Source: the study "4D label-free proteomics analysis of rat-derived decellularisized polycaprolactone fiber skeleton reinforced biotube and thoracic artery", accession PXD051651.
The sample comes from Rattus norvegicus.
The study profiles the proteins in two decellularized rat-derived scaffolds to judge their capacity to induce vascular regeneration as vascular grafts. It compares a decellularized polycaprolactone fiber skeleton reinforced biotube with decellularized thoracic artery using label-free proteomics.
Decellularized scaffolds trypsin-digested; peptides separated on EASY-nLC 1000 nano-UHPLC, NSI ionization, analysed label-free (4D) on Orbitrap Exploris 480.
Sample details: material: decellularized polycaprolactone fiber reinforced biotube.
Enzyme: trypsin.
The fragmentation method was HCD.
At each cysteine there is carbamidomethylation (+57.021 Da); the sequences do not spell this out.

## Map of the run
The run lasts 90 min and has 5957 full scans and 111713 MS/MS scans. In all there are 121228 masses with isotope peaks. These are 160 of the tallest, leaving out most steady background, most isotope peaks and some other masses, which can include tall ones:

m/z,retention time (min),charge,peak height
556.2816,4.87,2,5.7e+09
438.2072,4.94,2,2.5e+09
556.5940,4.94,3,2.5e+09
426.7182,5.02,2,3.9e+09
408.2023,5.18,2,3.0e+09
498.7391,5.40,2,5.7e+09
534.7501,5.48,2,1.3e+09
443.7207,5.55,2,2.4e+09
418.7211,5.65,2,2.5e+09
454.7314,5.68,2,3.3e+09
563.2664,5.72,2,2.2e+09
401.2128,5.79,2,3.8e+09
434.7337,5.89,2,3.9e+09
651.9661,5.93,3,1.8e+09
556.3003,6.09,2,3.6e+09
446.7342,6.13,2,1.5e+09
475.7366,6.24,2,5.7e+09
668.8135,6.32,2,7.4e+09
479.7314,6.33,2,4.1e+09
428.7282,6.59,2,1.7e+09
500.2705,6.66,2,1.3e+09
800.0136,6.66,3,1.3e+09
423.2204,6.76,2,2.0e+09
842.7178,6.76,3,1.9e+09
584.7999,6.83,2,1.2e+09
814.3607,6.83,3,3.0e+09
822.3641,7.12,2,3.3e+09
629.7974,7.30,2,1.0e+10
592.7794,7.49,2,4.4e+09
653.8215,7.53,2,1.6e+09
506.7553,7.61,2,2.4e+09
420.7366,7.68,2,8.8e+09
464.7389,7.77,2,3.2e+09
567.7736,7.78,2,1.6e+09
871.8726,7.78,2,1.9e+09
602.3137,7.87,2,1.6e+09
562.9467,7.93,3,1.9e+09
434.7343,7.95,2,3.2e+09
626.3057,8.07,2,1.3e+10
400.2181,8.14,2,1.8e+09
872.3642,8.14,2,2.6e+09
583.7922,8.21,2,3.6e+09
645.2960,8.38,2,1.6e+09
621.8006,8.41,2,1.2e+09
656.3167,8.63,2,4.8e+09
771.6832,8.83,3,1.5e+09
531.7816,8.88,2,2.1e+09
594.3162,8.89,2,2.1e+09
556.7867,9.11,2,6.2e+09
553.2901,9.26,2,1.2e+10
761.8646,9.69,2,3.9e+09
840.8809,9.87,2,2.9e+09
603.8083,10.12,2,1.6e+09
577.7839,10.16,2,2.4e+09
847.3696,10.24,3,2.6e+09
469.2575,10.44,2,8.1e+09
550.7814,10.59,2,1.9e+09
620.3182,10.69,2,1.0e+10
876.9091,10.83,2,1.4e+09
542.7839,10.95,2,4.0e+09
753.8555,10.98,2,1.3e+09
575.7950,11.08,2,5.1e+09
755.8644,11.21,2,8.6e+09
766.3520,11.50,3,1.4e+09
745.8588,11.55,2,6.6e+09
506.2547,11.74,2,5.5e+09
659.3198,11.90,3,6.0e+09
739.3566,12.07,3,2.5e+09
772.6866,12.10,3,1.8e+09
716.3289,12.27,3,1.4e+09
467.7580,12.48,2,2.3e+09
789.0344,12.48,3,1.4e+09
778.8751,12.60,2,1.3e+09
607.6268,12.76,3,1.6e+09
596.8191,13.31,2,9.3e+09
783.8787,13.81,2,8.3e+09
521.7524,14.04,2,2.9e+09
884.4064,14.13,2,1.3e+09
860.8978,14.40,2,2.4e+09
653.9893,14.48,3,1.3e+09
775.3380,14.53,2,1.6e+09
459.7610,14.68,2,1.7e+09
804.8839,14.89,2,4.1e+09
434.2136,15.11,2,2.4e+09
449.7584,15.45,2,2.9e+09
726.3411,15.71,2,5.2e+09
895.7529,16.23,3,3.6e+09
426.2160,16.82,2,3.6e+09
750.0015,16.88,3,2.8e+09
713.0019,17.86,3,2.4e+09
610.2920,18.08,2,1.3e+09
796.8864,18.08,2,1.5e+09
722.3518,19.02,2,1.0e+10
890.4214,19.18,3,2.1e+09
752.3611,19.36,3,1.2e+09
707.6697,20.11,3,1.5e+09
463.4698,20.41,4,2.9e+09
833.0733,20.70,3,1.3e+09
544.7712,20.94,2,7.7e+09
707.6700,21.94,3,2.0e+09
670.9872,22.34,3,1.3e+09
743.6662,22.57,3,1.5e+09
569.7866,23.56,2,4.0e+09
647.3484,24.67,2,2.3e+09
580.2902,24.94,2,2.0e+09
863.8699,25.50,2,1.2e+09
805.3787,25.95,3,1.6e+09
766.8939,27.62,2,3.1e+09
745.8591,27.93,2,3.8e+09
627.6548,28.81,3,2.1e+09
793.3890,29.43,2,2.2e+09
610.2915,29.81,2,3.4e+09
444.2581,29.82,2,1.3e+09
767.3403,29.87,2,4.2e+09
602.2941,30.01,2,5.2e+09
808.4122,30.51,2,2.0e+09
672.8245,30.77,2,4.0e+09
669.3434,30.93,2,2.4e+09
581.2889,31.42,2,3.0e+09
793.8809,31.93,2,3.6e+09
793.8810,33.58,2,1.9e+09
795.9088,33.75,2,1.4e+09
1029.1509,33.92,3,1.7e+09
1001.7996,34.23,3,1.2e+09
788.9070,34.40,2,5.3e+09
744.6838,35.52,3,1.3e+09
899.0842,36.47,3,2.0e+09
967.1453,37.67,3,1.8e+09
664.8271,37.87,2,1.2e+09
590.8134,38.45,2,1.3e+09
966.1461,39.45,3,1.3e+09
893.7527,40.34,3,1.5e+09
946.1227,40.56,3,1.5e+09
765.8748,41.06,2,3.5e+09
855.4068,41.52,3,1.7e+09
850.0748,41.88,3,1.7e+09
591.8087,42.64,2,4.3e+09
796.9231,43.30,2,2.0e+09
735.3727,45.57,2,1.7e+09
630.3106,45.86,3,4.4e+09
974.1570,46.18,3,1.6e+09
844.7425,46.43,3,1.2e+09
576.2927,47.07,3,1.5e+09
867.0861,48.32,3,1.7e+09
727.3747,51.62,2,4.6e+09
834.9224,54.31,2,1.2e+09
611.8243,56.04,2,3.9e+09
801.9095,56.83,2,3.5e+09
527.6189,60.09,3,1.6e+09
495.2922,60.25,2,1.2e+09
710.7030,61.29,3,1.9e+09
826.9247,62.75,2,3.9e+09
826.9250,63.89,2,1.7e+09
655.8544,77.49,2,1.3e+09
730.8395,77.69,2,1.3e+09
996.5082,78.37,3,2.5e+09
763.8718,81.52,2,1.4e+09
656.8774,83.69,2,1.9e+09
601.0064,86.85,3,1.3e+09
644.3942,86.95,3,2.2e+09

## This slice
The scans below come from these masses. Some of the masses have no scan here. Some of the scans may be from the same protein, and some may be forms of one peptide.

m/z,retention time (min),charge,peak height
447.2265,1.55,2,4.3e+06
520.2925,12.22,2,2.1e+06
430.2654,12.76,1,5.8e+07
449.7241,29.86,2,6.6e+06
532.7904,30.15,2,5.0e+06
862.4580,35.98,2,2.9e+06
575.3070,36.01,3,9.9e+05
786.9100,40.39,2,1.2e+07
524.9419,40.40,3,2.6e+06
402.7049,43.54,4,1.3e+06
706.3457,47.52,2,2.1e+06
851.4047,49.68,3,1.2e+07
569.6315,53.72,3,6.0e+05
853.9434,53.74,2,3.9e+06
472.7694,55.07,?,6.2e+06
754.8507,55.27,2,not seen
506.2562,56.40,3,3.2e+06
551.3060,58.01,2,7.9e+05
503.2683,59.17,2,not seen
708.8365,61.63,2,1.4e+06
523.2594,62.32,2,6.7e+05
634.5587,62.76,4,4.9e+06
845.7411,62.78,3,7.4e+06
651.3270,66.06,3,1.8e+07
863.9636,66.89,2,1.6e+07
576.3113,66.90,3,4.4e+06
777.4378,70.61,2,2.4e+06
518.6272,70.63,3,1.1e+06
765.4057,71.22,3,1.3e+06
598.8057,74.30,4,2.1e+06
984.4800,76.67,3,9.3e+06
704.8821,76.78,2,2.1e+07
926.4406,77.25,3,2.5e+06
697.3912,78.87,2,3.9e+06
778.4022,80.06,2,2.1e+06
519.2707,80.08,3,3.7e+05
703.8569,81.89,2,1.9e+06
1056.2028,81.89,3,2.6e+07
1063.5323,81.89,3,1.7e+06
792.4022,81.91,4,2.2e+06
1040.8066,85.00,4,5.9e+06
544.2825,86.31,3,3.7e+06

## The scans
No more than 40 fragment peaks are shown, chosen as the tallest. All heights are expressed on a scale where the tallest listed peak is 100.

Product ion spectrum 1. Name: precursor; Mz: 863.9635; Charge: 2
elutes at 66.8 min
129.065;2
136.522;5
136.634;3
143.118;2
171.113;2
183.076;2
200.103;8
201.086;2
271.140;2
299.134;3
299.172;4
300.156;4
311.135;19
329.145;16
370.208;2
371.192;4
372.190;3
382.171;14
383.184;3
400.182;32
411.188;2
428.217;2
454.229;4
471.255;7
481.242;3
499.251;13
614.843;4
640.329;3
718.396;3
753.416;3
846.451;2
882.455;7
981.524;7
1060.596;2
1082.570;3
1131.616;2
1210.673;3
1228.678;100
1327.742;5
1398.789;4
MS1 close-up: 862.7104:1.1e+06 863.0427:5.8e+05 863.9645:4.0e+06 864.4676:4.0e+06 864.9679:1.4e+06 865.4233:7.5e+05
Rank 1: EAQAVPATLQELEVTK
Confidence: confident
Protein: Plectin (Plec, P30427)
Peak assignments:
y6	718.40
y7	846.45
y9	1060.60
y10	1131.62
y11	1228.68
y11++	614.84
y12	1327.74
y13	1398.79
b2	201.09
b3	329.15
b4	400.18
b5	499.25
y11-H2O	1210.67
b2-H2O	183.08
b3-H2O	311.14
b4-H2O	382.17
b5-H2O	481.24
a4	372.19
a5	471.26
int(AV-CO)	143.12
int(AV)	171.11
int(AQ)	200.10
int(AQA)	271.14
int(QAV)	299.17
int(AQAV)	370.21
int(LQE)	371.19
int(PATLQE)	640.33

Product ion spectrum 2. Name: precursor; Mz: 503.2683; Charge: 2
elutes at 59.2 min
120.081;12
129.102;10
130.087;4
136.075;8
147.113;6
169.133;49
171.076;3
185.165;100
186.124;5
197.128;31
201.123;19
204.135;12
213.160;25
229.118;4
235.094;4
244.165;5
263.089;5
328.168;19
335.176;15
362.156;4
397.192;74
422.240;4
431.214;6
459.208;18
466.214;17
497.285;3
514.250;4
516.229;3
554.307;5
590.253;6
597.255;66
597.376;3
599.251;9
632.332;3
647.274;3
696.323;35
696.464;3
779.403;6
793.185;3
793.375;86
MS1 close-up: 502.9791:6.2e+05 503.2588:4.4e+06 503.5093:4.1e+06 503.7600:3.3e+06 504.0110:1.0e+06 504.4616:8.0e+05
Rank 1: VIPVMMMGK
Confidence: confident
Protein: Adenosine 3'-phospho 5'-phosphosulfate transporter 1 (Slc35b2, F7FLA1)
Peak assignments:
y1	147.11
y2	204.14
y3	335.18
y4	466.21
y5	597.26
y6	696.32
y7	793.38
y7++	397.19
b2	213.16
y1-H2O	129.10
y1-NH3	130.09
y2-H2O	186.12
a2	185.17
int(PV-CO)	169.13
int(PV)	197.13
int(MM-CO)	235.09
int(MM)	263.09
int(PVM)	328.17
int(VMM)	362.16
int(PVMM)	459.21
int(PVMMM)	590.25
int(PVMMMG)	647.27

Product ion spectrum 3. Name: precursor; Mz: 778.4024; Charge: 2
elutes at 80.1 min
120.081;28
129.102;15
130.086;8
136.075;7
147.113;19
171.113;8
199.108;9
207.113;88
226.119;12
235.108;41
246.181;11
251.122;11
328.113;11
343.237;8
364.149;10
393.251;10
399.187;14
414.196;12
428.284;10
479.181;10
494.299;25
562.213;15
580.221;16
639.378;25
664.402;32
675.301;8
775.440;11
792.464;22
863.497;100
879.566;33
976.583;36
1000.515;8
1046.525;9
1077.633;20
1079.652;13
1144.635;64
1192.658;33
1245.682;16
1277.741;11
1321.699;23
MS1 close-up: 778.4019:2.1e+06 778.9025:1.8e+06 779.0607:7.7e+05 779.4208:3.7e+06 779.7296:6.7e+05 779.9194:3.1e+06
Rank 1: SFEDTIAQGITFVK
Confidence: confident
Protein: protein disulfide-isomerase (Txndc5, A0ABK0M279)
Peak assignments:
y1	147.11
y2	246.18
y3	393.25
y4	494.30
y6	664.40
y7	792.46
y8	863.50
y9	976.58
y10	1077.63
y11	1192.66
y12	1321.70
b2	235.11
b3	364.15
b4	479.18
b5	580.22
y1-H2O	129.10
y1-NH3	130.09
y7-NH3	775.44
b5-H2O	562.21
b6-H2O	675.30
a2	207.11
int(GI)	171.11
imm. F	120.08

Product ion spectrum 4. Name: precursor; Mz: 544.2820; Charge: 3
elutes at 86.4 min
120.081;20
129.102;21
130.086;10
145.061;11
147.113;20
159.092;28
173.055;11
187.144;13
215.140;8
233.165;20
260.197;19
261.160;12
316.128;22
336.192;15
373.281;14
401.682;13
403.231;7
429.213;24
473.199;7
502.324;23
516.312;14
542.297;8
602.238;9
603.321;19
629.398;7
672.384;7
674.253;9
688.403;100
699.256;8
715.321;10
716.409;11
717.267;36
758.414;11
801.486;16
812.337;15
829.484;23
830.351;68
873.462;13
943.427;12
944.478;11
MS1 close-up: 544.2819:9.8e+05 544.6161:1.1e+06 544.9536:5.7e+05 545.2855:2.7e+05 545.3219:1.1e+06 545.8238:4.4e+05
Rank 1: N(+0.98)GDGKEDLIWEILK
Confidence: confident
Protein: Signal recognition particle receptor subunit beta (Q7TP24)
Peak assignments:
y1	147.11
y2	260.20
y3	373.28
y3++	187.14
y4	502.32
y5	688.40
y6	801.49
y11++	672.38
b2	173.06
b5	473.20
b6	602.24
b7	717.27
b8	830.35
b9	943.43
y1-H2O	129.10
y1-NH3	130.09
y5-NH3++	336.19
b7-H2O	699.26
b8-H2O	812.34
a2	145.06
int(WE)	316.13
int(IWE)	429.21
int(LIWE)	542.30
imm. W	159.09

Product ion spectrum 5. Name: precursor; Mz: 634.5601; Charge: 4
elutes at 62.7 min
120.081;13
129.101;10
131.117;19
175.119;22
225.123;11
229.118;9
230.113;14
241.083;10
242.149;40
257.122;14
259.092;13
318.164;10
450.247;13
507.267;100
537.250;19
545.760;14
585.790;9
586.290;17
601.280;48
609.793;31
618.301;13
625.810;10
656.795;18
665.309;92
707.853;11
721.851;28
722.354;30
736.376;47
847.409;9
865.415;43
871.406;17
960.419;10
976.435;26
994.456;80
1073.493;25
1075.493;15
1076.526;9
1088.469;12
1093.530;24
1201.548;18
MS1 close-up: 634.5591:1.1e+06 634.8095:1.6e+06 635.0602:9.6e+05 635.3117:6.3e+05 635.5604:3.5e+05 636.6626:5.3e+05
Rank 1: LQEDKEQMAQQLVEETQGFQR
Confidence: confident
Protein: a variant or close relative of Plectin (Plec, P30427)
Peak assignments:
y1	175.12
y3	450.25
y4	507.27
y5++	318.16
y6	736.38
y7	865.42
y8	994.46
y9	1093.53
y18+++	722.35
b2	242.15
b7	871.41
b9	1073.49
b9++	537.25
b10	1201.55
b10++	601.28
b11++	665.31
b12++	721.85
y5-NH3	618.30
y7-H2O	847.41
b2-NH3	225.12
b11-NH3++	656.80
int(VE)	229.12
int(TQ)	230.11
int(EE-H2O)	241.08
int(QQ)	257.12
int(EE)	259.09
imm. F	120.08

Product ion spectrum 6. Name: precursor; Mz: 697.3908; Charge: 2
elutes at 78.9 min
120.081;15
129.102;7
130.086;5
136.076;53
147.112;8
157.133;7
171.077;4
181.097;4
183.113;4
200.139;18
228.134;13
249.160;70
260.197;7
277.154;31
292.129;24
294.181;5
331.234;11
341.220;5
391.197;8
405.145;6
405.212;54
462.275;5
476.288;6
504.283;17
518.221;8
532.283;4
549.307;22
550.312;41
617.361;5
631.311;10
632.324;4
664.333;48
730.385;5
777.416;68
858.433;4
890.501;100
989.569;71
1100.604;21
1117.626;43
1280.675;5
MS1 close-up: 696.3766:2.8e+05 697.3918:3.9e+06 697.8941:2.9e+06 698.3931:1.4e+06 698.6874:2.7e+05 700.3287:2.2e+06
Rank 1: LYQVLIDSMALK
Confidence: confident
Protein: Signal recognition particle receptor subunit beta (Q7TP24)
Peak assignments:
y1	147.11
y2	260.20
y3	331.23
y4	462.28
y5	549.31
y6	664.33
y7	777.42
y8	890.50
y9	989.57
y10	1117.63
b2	277.15
b3	405.21
b4	504.28
b5	617.36
y1-H2O	129.10
y1-NH3	130.09
y5-NH3	532.28
y10-NH3	1100.60
y10-H2O++	550.31
a2	249.16
a4	476.29
int(QV-CO)	200.14
int(QV)	228.13
int(YQ)	292.13
int(QVL)	341.22
int(YQV)	391.20
int(DSMA)	405.15
imm. Y	136.08

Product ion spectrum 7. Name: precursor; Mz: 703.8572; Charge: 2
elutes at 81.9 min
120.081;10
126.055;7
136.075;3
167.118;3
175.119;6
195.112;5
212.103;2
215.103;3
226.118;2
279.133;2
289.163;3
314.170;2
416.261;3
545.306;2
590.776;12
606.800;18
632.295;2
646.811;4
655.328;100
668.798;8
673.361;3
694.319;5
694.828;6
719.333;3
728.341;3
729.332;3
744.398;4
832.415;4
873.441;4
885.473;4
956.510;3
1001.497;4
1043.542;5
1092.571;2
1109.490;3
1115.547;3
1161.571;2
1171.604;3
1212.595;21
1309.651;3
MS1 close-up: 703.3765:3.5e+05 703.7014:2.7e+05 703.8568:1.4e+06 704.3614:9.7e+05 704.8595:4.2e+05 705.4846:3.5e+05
Rank 1: PPPNQEAQEAVAR
Confidence: confident
Protein: Plectin (Plec, P30427)
Peak assignments:
y1	175.12
y4	416.26
y5	545.31
y6	673.36
y7	744.40
y8	873.44
y9	1001.50
y10	1115.55
y11	1212.60
y11++	606.80
y12	1309.65
y12++	655.33
b2	195.11
y12-NH3++	646.81
a2	167.12
int(PN)	212.10

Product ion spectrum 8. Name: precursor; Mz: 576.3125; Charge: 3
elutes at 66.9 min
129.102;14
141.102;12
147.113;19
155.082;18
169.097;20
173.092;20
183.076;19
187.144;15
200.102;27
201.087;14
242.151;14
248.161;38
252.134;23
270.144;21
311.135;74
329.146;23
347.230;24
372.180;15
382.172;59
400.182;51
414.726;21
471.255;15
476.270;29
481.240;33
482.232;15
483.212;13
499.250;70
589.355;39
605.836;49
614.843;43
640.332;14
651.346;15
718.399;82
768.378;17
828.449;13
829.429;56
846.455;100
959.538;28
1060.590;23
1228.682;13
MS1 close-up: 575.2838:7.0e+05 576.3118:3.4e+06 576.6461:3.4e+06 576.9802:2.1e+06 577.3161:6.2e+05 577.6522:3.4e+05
The same neutral mass as scan 1, at another charge and at about the same time. Recurring here: scan 1's b3, b4, b5, y6, y7, y9, y11 and y11++.
Rank 1: EAQAVPATLQELEVTK
Confidence: confident
Protein: Plectin (Plec, P30427)
Peak assignments:
y1	147.11
y2	248.16
y3	347.23
y4	476.27
y5	589.36
y6	718.40
y7	846.46
y8	959.54
y9	1060.59
y11	1228.68
y11++	614.84
b2	201.09
b3	329.15
b4	400.18
b5	499.25
b8	768.38
y1-H2O	129.10
y7-H2O	828.45
y7-NH3	829.43
y7-H2O++	414.73
y11-H2O++	605.84
b2-H2O	183.08
b3-H2O	311.14
b4-H2O	382.17
b5-H2O	481.24
a2	173.09
a5	471.26
int(PA-CO)	141.10
int(PA)	169.10
int(AQ)	200.10
int(LQ)	242.15
int(PAT-H2O)	252.13
int(PAT)	270.14
int(PATLQE)	640.33

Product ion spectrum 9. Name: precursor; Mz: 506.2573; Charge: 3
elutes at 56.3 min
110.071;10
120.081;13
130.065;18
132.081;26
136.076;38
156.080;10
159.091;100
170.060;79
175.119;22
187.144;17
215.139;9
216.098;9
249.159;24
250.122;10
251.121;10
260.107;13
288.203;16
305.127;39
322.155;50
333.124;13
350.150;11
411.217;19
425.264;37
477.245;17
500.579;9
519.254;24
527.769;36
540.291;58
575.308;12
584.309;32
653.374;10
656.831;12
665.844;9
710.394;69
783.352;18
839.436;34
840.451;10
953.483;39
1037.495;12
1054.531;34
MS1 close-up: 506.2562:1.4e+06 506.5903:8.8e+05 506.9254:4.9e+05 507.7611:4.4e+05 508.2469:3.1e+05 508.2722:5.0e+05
Rank 1: WYLTNEGIDHLR
Confidence: confident
Protein: Plectin (Plec, P30427)
Peak assignments:
y1	175.12
y2	288.20
y3	425.26
y4	540.29
y5	653.37
y6	710.39
y7	839.44
y8	953.48
y8++	477.25
y9	1054.53
y9++	527.77
y10++	584.31
y11++	665.84
b2	350.15
y7-H2O++	411.22
y9-NH3	1037.50
y9-NH3++	519.25
y10-H2O++	575.31
y11-H2O++	656.83
a2	322.16
prec-NH3+++	500.58
int(LT-CO)	187.14
int(LT)	215.14
int(TN)	216.10
imm. H	110.07
imm. Y	136.08
imm. W	159.09

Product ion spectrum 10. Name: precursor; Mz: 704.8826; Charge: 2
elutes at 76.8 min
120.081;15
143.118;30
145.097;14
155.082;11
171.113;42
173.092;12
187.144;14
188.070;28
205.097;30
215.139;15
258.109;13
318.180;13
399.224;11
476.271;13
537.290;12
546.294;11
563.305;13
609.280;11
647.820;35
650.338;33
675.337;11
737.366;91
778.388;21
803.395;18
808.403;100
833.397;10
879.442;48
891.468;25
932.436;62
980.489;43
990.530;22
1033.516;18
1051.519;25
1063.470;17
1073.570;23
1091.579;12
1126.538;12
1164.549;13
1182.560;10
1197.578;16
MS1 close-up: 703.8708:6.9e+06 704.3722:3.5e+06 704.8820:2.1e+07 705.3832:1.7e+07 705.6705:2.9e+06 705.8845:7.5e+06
Rank 1: LEAQHQALVTLW
Confidence: fairly confident
Protein: Plectin (Plec, P30427)
Peak assignments:
y1	205.10
y2	318.18
b7	778.39
b8	891.47
b9	990.53
b10	1091.58
b10++	546.29
b10-H2O	1073.57
b10-H2O++	537.29
a2	215.14

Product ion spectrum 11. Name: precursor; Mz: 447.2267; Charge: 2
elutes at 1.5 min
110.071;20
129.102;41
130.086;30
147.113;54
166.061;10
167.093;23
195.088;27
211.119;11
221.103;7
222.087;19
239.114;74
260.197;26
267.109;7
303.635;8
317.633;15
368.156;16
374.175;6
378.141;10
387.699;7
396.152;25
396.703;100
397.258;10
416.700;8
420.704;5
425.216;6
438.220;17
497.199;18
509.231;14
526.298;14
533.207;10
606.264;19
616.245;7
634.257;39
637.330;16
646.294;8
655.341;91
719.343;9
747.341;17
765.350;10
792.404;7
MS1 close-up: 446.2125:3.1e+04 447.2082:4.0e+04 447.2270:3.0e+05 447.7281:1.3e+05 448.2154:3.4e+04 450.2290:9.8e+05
Rank 1: THEEHLK
Confidence: confident
Protein: Plectin (Plec, P30427)
Peak assignments:
y1	147.11
y2	260.20
y3	397.26
y4	526.30
y5	655.34
y6	792.40
y6++	396.70
b2	239.11
b3	368.16
b4	497.20
b5	634.26
b5++	317.63
b6	747.34
b6++	374.18
y1-H2O	129.10
y1-NH3	130.09
y5-H2O	637.33
y6-H2O++	387.70
b2-H2O	221.10
b5-H2O	616.25
a2	211.12
a5	606.26
a6	719.34
prec-H2O++	438.22
int(HE)	267.11
int(HEE-H2O)	378.14
int(HEE)	396.15
int(HEEH)	533.21
imm. H	110.07

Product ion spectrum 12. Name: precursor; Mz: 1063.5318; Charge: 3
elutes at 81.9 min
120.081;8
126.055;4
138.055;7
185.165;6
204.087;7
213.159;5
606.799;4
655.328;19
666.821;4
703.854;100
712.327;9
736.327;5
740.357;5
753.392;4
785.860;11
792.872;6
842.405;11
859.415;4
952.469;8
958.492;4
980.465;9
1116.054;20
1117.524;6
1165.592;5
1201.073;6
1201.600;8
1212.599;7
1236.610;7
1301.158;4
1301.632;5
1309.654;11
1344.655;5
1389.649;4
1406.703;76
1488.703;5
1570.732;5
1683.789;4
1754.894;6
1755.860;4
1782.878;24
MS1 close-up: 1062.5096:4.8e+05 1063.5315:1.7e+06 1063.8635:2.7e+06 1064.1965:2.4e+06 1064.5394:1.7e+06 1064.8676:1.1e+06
Rank 1: no reliable match

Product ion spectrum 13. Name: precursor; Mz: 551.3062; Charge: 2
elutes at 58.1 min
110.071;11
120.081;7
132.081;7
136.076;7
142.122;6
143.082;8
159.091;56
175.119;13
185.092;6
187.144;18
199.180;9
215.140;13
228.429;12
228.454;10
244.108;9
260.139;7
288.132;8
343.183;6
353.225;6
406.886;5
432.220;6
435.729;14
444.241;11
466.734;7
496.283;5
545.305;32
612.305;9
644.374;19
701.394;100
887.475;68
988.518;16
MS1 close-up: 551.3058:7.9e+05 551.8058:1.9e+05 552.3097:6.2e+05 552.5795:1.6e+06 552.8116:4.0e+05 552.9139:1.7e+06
Rank 1: LTWGVLQER
Confidence: confident
Protein: Adenosine 3'-phospho 5'-phosphosulfate transporter 1 (Slc35b2, F7FLA1)
Peak assignments:
y1	175.12
y3	432.22
y4	545.31
y5	644.37
y6	701.39
y7	887.48
y7++	444.24
y8	988.52
b2	215.14
y7-NH3++	435.73
a2	187.14
int(WG)	244.11
int(TW-CO)	260.14
int(TW)	288.13
imm. W	159.09

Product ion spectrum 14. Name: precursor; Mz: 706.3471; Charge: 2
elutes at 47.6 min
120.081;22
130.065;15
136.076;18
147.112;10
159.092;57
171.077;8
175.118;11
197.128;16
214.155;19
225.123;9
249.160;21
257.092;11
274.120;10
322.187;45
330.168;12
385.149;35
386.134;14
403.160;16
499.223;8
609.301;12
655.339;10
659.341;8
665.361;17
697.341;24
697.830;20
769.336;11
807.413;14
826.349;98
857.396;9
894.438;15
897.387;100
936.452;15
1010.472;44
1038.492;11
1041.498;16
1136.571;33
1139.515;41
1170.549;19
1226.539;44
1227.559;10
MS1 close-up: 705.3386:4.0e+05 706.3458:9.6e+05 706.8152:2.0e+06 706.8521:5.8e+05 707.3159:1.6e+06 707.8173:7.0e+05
Rank 1: QLEFNDGAYNIK
Confidence: fairly confident
Protein: Fascin (Fscn1, P85845)
Peak assignments:
y1	147.11
y6	665.36
y8	894.44
y9	1041.50
y10	1170.55
b2-NH3	225.12
a2	214.16
prec-H2O++	697.34
prec-NH3++	697.83
imm. F	120.08
imm. Y	136.08

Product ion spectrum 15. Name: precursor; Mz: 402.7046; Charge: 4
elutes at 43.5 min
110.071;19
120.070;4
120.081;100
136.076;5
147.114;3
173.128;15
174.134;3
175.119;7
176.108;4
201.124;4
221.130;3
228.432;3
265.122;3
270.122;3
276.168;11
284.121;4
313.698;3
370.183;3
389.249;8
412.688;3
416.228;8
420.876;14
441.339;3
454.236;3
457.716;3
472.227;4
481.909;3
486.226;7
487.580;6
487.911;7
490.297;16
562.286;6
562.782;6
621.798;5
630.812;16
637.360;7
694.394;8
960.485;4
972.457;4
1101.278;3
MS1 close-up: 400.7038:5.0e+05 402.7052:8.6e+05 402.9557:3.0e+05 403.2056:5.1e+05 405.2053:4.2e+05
Rank 1: FTVHYEHGFTITR
Confidence: confident
Protein: Beta-2-syntrophin (Sntb2, D3ZMX6)
Peak assignments:
y1	175.12
y2	276.17
y3	389.25
y4	490.30
y5	637.36
y6	694.39
y7++	416.23
y8	960.49
y9++	562.29
y10++	630.81
y10+++	420.88
y12+++	487.58
b7++	457.72
b8++	486.23
y8-NH3++	472.23
y10-H2O++	621.80
a2	221.13
int(TV-CO)	173.13
int(TV)	201.12
imm. H	110.07
imm. F	120.08
imm. Y	136.08
int(TV-CO) isotope	174.13
y12+++ isotope	487.91

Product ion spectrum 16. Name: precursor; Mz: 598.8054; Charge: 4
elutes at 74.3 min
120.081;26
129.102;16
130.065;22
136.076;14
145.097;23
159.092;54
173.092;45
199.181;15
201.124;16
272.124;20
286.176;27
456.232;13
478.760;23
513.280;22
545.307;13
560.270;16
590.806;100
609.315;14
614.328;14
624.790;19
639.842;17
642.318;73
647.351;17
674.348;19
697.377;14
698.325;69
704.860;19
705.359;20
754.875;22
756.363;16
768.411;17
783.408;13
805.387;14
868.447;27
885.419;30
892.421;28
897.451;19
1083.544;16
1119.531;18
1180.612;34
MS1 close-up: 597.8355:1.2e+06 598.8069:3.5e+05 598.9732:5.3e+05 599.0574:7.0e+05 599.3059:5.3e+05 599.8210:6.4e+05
Rank 1: RIDGAEWGVDLPSVEAQLGSHR
Confidence: confident
Protein: Plectin (Plec, P30427)
Peak assignments:
y4	456.23
y6	697.38
y7	768.41
y8	897.45
y10	1083.54
y11	1180.61
y11++	590.81
y12++	647.35
y13++	704.86
b5	513.28
b6	642.32
b8	885.42
a6	614.33
int(GVD)	272.12
imm. W	159.09
y13++ isotope	705.36

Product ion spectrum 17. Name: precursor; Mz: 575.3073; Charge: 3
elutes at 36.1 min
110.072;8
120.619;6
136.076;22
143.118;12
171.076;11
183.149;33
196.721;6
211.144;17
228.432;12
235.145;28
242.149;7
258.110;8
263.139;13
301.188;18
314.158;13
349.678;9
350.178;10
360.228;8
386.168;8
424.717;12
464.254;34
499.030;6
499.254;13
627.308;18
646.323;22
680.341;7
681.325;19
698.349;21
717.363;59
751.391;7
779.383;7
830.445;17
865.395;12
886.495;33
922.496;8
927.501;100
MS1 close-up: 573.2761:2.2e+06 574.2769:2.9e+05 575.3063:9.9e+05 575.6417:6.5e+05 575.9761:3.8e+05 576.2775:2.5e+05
Rank 1: QEQIQAVPIANSQAAR
Confidence: confident
Protein: Plectin (Plec, P30427)
Peak assignments:
y6	646.32
y7	717.36
y8	830.45
y9	927.50
y9++	464.25
b2	258.11
b3	386.17
b4	499.25
b5	627.31
b6	698.35
y7-H2O++	350.18
b6-H2O	680.34
b6-NH3	681.33
int(PI-CO)	183.15
int(PI)	211.14
int(QI)	242.15

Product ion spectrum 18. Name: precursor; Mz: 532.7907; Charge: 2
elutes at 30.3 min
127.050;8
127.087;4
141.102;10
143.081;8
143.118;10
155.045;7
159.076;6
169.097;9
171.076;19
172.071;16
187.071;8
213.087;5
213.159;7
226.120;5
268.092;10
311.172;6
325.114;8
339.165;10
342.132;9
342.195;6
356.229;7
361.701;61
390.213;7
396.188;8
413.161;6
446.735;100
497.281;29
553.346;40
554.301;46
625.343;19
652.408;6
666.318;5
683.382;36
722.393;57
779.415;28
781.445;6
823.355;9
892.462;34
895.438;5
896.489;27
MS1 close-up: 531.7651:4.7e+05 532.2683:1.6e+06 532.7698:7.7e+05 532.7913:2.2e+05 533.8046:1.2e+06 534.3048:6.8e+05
Rank 1: APDEVPLAPR
Confidence: confident
Protein: Adenosine 3'-phospho 5'-phosphosulfate transporter 1 (Slc35b2, F7FLA1)
Peak assignments:
y5	553.35
y6	652.41
y7	781.45
y8	896.49
y9++	497.28
b2	169.10
b4	413.16
a2	141.10

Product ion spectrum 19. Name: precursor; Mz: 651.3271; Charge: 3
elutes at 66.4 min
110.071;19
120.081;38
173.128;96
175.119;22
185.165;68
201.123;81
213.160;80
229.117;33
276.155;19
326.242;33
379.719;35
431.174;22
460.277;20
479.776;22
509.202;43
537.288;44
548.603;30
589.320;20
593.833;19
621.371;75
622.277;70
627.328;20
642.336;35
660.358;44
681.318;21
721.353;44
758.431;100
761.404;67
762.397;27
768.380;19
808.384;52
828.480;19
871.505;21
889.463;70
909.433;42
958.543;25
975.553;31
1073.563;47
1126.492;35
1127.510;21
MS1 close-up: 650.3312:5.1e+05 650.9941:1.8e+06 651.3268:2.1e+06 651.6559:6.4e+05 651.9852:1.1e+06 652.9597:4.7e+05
Rank 1: EHNGGRDLDSLHSFVLR
Confidence: fairly confident
Protein: protein disulfide-isomerase (Txndc5, A0ABK0M279)
Peak assignments:
y1	175.12
y5	621.37
y6	758.43
y6++	379.72
y7	871.51
y8	958.54
y8++	479.78
y9	1073.56
y9++	537.29
y10++	593.83
y11-H2O++	642.34
int(DLDS)	431.17
imm. H	110.07
imm. F	120.08

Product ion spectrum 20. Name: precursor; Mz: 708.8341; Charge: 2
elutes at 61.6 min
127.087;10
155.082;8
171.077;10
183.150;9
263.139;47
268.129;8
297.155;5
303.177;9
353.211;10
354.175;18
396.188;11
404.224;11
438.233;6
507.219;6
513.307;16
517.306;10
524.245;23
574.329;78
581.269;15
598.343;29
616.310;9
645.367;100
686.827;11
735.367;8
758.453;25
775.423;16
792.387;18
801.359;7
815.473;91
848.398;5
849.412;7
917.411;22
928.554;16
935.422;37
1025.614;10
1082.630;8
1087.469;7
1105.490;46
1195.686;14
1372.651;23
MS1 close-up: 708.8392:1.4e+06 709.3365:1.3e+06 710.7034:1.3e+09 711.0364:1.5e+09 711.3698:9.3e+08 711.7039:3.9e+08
Rank 1: GDQCQLVGPAQPF
Confidence: tentative
Protein: Plectin (Plec, P30427), if the peptide is right
Peak assignments:
y2	263.14
y6	616.31
b7	801.36

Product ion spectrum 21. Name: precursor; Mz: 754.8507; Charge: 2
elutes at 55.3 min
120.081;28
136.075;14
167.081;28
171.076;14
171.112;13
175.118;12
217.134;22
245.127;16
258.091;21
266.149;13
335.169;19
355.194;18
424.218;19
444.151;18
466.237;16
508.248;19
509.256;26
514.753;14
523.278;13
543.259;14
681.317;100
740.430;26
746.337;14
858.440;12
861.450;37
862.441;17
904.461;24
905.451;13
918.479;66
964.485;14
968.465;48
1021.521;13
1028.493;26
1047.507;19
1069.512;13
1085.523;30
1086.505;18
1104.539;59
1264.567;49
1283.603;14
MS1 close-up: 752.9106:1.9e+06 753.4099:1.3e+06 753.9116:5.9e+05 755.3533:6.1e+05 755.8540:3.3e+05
Rank 1: FPCGEGPANLSGFR
Confidence: confident
Protein: Calcium homeostasis modulator protein 2 (Calhm2, Q5RJQ8)
Peak assignments:
y1	175.12
y4	466.24
y8	861.45
y9	918.48
y10	1047.51
y11	1104.54
y12	1264.57
y13++	681.32
b2	245.13
a2	217.13
prec-NH3++	746.34
int(PC)	258.09
int(PCGE)	444.15
imm. F	120.08

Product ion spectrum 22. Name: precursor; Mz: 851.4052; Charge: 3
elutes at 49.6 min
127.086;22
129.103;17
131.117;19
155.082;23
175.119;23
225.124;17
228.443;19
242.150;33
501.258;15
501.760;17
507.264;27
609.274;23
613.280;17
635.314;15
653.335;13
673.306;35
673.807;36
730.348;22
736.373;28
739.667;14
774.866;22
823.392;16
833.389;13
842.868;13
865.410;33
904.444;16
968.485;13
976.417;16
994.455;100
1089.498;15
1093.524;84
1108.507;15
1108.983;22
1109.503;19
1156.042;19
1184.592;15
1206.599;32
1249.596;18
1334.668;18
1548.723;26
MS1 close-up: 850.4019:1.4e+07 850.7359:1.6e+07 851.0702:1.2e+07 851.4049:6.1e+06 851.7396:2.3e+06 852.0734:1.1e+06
Rank 1: LQEDKEQM(+15.99)AQQLVEETQGFQR with an M+1 precursor
Confidence: fairly confident
Protein: a variant or close relative of Plectin (Plec, P30427)
Peak assignments:
y1	175.12
y4	507.26
y5	635.31
y6	736.37
y7	865.41
y8	994.46
y9	1093.52
y10	1206.60
y11	1334.67
b2	242.15
b9	1089.50
b10++	609.27
b11++	673.31
b2-NH3	225.12
b11++ isotope	673.81

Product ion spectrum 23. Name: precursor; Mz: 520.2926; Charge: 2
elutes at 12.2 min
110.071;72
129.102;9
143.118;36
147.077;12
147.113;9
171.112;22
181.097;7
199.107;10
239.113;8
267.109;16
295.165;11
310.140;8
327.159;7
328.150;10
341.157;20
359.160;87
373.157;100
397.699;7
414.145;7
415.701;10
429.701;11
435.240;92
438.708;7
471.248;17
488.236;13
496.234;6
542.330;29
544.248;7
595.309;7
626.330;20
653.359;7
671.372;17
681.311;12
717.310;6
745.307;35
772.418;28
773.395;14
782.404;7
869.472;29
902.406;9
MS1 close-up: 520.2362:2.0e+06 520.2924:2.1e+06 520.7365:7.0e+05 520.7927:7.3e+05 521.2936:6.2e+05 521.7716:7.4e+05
Rank 1: AVPTEPAVQK
Confidence: confident
Protein: Adenosine 3'-phospho 5'-phosphosulfate transporter 1 (Slc35b2, F7FLA1)
Peak assignments:
y1	147.11
y5	542.33
y6	671.37
y7	772.42
y8	869.47
y8++	435.24
b2	171.11
b6	595.31
y1-H2O	129.10
y6-H2O	653.36
a2	143.12
int(PTE-H2O)	310.14
int(PTE)	328.15

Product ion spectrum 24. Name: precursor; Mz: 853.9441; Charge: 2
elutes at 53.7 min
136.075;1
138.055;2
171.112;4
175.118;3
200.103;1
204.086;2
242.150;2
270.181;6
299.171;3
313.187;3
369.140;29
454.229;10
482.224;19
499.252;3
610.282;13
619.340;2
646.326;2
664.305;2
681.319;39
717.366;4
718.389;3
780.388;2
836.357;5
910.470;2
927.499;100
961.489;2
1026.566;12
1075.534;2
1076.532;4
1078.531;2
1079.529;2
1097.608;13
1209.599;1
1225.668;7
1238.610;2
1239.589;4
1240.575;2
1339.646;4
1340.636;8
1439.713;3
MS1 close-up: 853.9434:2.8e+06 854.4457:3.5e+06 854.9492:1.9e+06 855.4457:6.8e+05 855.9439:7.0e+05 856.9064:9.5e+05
Compared with scan 17, this peptide measures about 17.03 Da lighter. Shared peaks include that scan's y6, y7 and y9. Moved by the same mass: that scan's b3 to 369.14, b4 to 482.22, b5 to 610.28, b6 to 681.32.
Rank 1: (-17.03)-QEQIQAVPIANSQAAR
Confidence: confident
Protein: Plectin (Plec, P30427)
Peak assignments:
y1	175.12
y6	646.33
y7	717.37
y9	927.50
y10	1026.57
y11	1097.61
y12	1225.67
b3	369.14
b4	482.22
b5	610.28
b6	681.32
b7	780.39
y9-NH3	910.47
a4	454.23
int(AV)	171.11
int(QA)	200.10
int(QI)	242.15
int(QAV)	299.17
int(IQA)	313.19
int(EQIQ)	499.25

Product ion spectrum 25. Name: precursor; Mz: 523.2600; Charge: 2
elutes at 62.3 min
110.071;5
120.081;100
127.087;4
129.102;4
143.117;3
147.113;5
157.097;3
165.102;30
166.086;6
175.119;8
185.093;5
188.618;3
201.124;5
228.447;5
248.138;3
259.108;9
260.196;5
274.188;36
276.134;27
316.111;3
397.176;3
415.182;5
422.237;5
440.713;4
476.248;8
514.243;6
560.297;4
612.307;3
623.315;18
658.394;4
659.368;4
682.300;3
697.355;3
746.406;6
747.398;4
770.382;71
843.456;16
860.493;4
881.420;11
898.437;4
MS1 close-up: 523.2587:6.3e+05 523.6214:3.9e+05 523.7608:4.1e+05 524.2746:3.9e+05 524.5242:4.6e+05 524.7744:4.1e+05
Rank 1: FQFFSDVR
Confidence: confident
Protein: Plectin (Plec, P30427)
Peak assignments:
y1	175.12
y2	274.19
y4	476.25
y5	623.32
y6	770.38
y7	898.44
b2	276.13
y7-NH3	881.42
y7-H2O++	440.71
b2-NH3	259.11
a2	248.14
imm. F	120.08

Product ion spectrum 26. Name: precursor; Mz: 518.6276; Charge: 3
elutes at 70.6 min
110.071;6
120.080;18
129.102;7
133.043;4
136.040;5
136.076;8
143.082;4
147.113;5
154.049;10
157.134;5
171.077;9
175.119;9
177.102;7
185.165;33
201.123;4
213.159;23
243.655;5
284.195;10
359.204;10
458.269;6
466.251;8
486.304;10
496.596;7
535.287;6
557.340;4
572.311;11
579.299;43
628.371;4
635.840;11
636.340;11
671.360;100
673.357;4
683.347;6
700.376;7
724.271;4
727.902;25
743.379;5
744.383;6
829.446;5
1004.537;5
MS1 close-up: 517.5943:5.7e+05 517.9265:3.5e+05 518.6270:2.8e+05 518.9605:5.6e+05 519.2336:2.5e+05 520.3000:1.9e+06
Rank 1: VLALPEPSPAAPTLR + a sodium ion in place of a proton (+21.982 Da) (site open)
Confidence: fairly confident
Protein: Plectin (Plec, P30427)
Peak assignments:
y1	175.12
y4	486.30
y4++	243.66
y5	557.34
y6	628.37
y11++	579.30
y12++	635.84
y13++	671.36
y14++	727.90
b2	213.16
b3	284.20
b8	829.45
a2	185.17
int(AA)	143.08
y12++ isotope	636.34

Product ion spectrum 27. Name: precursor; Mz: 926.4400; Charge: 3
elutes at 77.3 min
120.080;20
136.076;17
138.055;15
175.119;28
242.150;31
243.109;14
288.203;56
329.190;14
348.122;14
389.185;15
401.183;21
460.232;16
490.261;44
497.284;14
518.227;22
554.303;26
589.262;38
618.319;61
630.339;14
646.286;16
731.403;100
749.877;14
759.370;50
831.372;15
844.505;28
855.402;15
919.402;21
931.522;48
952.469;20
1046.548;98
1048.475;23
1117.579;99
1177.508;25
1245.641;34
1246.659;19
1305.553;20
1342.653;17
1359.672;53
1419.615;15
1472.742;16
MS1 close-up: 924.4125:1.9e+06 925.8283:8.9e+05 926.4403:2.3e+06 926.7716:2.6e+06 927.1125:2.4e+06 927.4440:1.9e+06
Rank 1: LQM(+15.99)EAGLCEEQLNQADSLLQSDIR
Confidence: confident
Protein: a variant or close relative of Plectin (Plec, P30427)
Peak assignments:
y1	175.12
y2	288.20
y4	490.26
y5	618.32
y6	731.40
y8	931.52
y9	1046.55
y10	1117.58
y11	1245.64
y12	1359.67
b2	242.15
b3	389.19
b4	518.23
b5	589.26
b6	646.29
b7	759.37
b8	919.40
b11	1305.55
y12-NH3	1342.65
b8-CH4SO	855.40
int(NQ)	243.11
int(M(+15.99)EA)	348.12

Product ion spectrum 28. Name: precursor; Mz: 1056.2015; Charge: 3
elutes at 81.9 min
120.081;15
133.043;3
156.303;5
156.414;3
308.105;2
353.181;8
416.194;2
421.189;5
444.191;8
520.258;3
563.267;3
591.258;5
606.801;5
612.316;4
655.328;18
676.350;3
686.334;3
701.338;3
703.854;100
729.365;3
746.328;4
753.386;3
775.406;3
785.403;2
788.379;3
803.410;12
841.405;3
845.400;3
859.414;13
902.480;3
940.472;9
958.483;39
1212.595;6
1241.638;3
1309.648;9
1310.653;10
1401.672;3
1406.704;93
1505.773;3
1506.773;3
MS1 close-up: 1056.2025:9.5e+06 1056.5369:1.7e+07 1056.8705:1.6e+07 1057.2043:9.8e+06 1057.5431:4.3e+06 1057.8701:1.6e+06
Relative to scan 7, this peptide measures about 1759.88 Da heavier. The two peak together, so the shorter may have broken off the longer in the ion source. The peaks in common include scan 7's y11, y11++, y12 and y12++.
Rank 1: VLGGSSSEAAVPSVCFLVPPPNQEAQEAVAR
Confidence: fairly confident
Protein: a variant or close relative of Plectin (Plec, P30427)
Peak assignments:
y11	1212.60
y11++	606.80
y12	1309.65
y12++	655.33
y13	1406.70
y13++	703.85
y14	1505.77
y14++	753.39
b9	788.38
b10	859.41
b11	958.48
b14	1241.64
b15	1401.67
b10-H2O	841.41
b11-H2O	940.47
int(CF)	308.11
int(CFL)	421.19
int(PSVC)	444.19
int(VCFL)	520.26
int(PSVCF)	591.26
imm. F	120.08
imm. C(cam)	133.04
y12 isotope	1310.65
y14 isotope	1506.77

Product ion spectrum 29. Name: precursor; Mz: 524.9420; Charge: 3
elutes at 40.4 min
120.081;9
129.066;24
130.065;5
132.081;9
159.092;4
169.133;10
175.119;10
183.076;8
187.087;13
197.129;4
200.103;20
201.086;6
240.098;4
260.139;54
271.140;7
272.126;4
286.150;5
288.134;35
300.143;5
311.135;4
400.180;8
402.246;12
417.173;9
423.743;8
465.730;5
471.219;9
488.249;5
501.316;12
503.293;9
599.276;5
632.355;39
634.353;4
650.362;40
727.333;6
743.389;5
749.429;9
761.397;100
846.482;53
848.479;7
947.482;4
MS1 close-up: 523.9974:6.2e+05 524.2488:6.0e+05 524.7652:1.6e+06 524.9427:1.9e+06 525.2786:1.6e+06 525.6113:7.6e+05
Rank 1: AQAEAQQPVFNTLR
Confidence: confident
Protein: Plectin (Plec, P30427)
Peak assignments:
y1	175.12
y4	503.29
y5	650.36
y6	749.43
y7	846.48
y7++	423.74
b2	200.10
b3	271.14
b4	400.18
b5	471.22
b6	599.28
b7	727.33
y5-H2O	632.36
b2-NH3	183.08
int(PV-CO)	169.13
int(PV)	197.13
int(AE)	201.09
int(AEA)	272.13
imm. F	120.08
Probably co-isolated: TWEMVVQR, charge 2, m/z 524.77; its peaks: b2 288.13, y3 402.25, b3 417.17, y4 501.32, y6 761.40

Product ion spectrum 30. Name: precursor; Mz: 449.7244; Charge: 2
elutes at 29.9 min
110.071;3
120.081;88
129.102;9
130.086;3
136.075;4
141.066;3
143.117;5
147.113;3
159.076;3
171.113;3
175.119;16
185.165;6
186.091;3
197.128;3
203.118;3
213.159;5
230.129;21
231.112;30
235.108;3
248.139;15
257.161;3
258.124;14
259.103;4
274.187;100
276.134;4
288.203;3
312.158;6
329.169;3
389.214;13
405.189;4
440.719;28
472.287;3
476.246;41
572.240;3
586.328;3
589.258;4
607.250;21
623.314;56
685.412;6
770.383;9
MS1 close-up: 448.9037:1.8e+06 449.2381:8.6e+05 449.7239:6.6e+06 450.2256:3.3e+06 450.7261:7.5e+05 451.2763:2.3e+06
Compared with scan 25, this peptide measures about 147.07 Da lighter. Recurring here: scan 25's y1, y2, y4, y5 and y6.
Rank 1: QFFSDVR
Confidence: confident
Protein: Plectin (Plec, P30427)
Peak assignments:
y1	175.12
y2	274.19
y3	389.21
y4	476.25
y5	623.31
y5++	312.16
y6	770.38
b2	276.13
y2-NH3	257.16
b2-H2O	258.12
b3-H2O	405.19
b5-H2O	607.25
a2	248.14
prec-H2O++	440.72
int(FS)	235.11
imm. F	120.08

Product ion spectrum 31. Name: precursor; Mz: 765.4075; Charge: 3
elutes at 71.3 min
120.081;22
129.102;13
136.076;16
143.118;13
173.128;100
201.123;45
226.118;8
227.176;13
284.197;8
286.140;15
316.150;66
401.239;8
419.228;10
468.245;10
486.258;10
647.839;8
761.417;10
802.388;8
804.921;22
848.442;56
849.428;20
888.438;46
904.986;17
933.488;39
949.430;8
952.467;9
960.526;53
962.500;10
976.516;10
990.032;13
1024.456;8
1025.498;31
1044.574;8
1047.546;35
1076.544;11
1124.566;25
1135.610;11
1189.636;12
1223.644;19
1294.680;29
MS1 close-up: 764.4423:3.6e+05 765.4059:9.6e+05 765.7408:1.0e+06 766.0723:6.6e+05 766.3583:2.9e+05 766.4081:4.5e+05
Rank 1: TVDLGLSSNIAVVHPSLGDSANK
Confidence: confident
Protein: Complex I assembly factor ACAD9, mitochondrial (Acad9, B1WC61)
Peak assignments:
y4	419.23
y9	888.44
y10	1025.50
y11	1124.57
y12	1223.64
y13	1294.68
y13++	647.84
y15++	761.42
y16++	804.92
y17++	848.44
y18++	904.99
y19++	933.49
y20++	990.03
y21++	1047.55
b2	201.12
b3	316.15
b5	486.26
y1-H2O	129.10
b5-H2O	468.25
a2	173.13
int(LGL)	284.20
int(DLG)	286.14

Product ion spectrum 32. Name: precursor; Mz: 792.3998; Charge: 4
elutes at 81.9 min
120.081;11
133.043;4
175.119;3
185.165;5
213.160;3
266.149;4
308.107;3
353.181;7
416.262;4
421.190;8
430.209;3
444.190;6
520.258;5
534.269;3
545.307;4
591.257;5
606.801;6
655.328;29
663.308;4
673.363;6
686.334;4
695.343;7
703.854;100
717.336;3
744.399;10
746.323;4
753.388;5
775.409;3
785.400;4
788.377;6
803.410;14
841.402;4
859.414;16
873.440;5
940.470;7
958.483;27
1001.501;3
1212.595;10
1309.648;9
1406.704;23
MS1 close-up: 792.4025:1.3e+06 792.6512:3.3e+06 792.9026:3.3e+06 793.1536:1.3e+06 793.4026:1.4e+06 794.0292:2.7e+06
Same neutral mass as scan 28, at another charge and at about the same time. The peaks in common include scan 28's b11, y11, y11++, y12, y12++, y13, y13++ and y14++.
Rank 1: VLGGSSSEAAVPSVCFLVPPPNQEAQEAVAR
Confidence: confident
Protein: a variant or close relative of Plectin (Plec, P30427)
Peak assignments:
y1	175.12
y4	416.26
y5	545.31
y6	673.36
y7	744.40
y8	873.44
y9	1001.50
y11	1212.60
y11++	606.80
y12	1309.65
y12++	655.33
y13	1406.70
y13++	703.85
y14++	753.39
b2	213.16
b8	717.34
b9	788.38
b10	859.41
b11	958.48
y13-NH3++	695.34
b10-H2O	841.40
b11-H2O	940.47
a2	185.17
int(CF)	308.11
int(CFL)	421.19
int(PSVC)	444.19
int(VCFL)	520.26
int(PPPNQ)	534.27
int(PSVCF)	591.26
int(PPPNQE)	663.31
imm. F	120.08
imm. C(cam)	133.04

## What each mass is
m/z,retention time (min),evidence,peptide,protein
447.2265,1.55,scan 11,THEEHLK,Plec
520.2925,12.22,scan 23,AVPTEPAVQK,Slc35b2
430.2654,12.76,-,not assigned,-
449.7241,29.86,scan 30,QFFSDVR,Plec
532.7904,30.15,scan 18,APDEVPLAPR,Slc35b2
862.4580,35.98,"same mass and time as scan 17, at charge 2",QEQIQAVPIANSQAAR,Plec
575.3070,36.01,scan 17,QEQIQAVPIANSQAAR,Plec
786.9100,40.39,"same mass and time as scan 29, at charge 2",AQAEAQQPVFNTLR,Plec
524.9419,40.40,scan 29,AQAEAQQPVFNTLR,Plec
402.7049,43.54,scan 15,FTVHYEHGFTITR,Sntb2
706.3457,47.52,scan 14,QLEFNDGAYNIK,Fscn1
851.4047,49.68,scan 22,LQEDKEQM(+15.99)AQQLVEETQGFQR with an M+1 precursor,a variant or close relative of Plec
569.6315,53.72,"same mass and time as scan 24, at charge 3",(-17.03)-QEQIQAVPIANSQAAR,Plec
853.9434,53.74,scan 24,(-17.03)-QEQIQAVPIANSQAAR,Plec
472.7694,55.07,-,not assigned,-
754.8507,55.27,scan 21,FPCGEGPANLSGFR,Calhm2
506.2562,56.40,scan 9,WYLTNEGIDHLR,Plec
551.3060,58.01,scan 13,LTWGVLQER,Slc35b2
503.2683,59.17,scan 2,VIPVMMMGK,Slc35b2
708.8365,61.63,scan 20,GDQCQLVGPAQPF (only a guess),"Plec, if the peptide is right"
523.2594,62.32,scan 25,FQFFSDVR,Plec
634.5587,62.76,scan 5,LQEDKEQMAQQLVEETQGFQR,a variant or close relative of Plec
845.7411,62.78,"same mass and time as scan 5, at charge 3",LQEDKEQMAQQLVEETQGFQR,a variant or close relative of Plec
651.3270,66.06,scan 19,EHNGGRDLDSLHSFVLR,Txndc5
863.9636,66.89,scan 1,EAQAVPATLQELEVTK,Plec
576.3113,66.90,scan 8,EAQAVPATLQELEVTK,Plec
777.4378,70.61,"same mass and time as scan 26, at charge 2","VLALPEPSPAAPTLR, carrying a sodium ion in place of a proton (+21.982 Da) at an undetermined site",Plec
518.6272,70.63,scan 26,"VLALPEPSPAAPTLR, carrying a sodium ion in place of a proton (+21.982 Da) at an undetermined site",Plec
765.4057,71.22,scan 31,TVDLGLSSNIAVVHPSLGDSANK,Acad9
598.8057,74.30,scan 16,RIDGAEWGVDLPSVEAQLGSHR,Plec
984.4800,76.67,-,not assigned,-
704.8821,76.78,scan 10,LEAQHQALVTLW,Plec
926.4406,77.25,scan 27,LQM(+15.99)EAGLCEEQLNQADSLLQSDIR,a variant or close relative of Plec
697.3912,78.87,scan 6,LYQVLIDSMALK,Signal recognition particle receptor subunit beta (Q7TP24)
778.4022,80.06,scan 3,SFEDTIAQGITFVK,Txndc5
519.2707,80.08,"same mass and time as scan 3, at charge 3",SFEDTIAQGITFVK,Txndc5
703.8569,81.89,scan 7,PPPNQEAQEAVAR,Plec
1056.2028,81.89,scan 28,VLGGSSSEAAVPSVCFLVPPPNQEAQEAVAR,a variant or close relative of Plec
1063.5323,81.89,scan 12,not assigned,-
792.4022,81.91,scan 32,VLGGSSSEAAVPSVCFLVPPPNQEAQEAVAR,a variant or close relative of Plec
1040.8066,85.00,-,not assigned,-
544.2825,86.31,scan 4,N(+0.98)GDGKEDLIWEILK,Signal recognition particle receptor subunit beta (Q7TP24)

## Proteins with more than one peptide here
- Scans 1, 5, 7, 8, 9, 10, 11, 16, 17, 22, 24, 25, 26, 27, 28, 29, 30 and 32: 14 peptides of Plectin (Plec, P30427) or of its close relatives. Scan 20 may belong here too.
- Scans 2, 13, 18 and 23: 4 peptides of Adenosine 3'-phospho 5'-phosphosulfate transporter 1 (Slc35b2, F7FLA1). These scans cover residues 89-98, 125-133, 221-229 and 422-431 of its 432 residues.
- Scans 3 and 19: 2 peptides of protein disulfide-isomerase (Txndc5, A0ABK0M279). These scans cover residues 331-344 and 410-426 of its 432 residues.
- Scans 4 and 6: 2 peptides of Signal recognition particle receptor subunit beta (Q7TP24). These scans cover residues 260-273 and 868-879 of its 980 residues.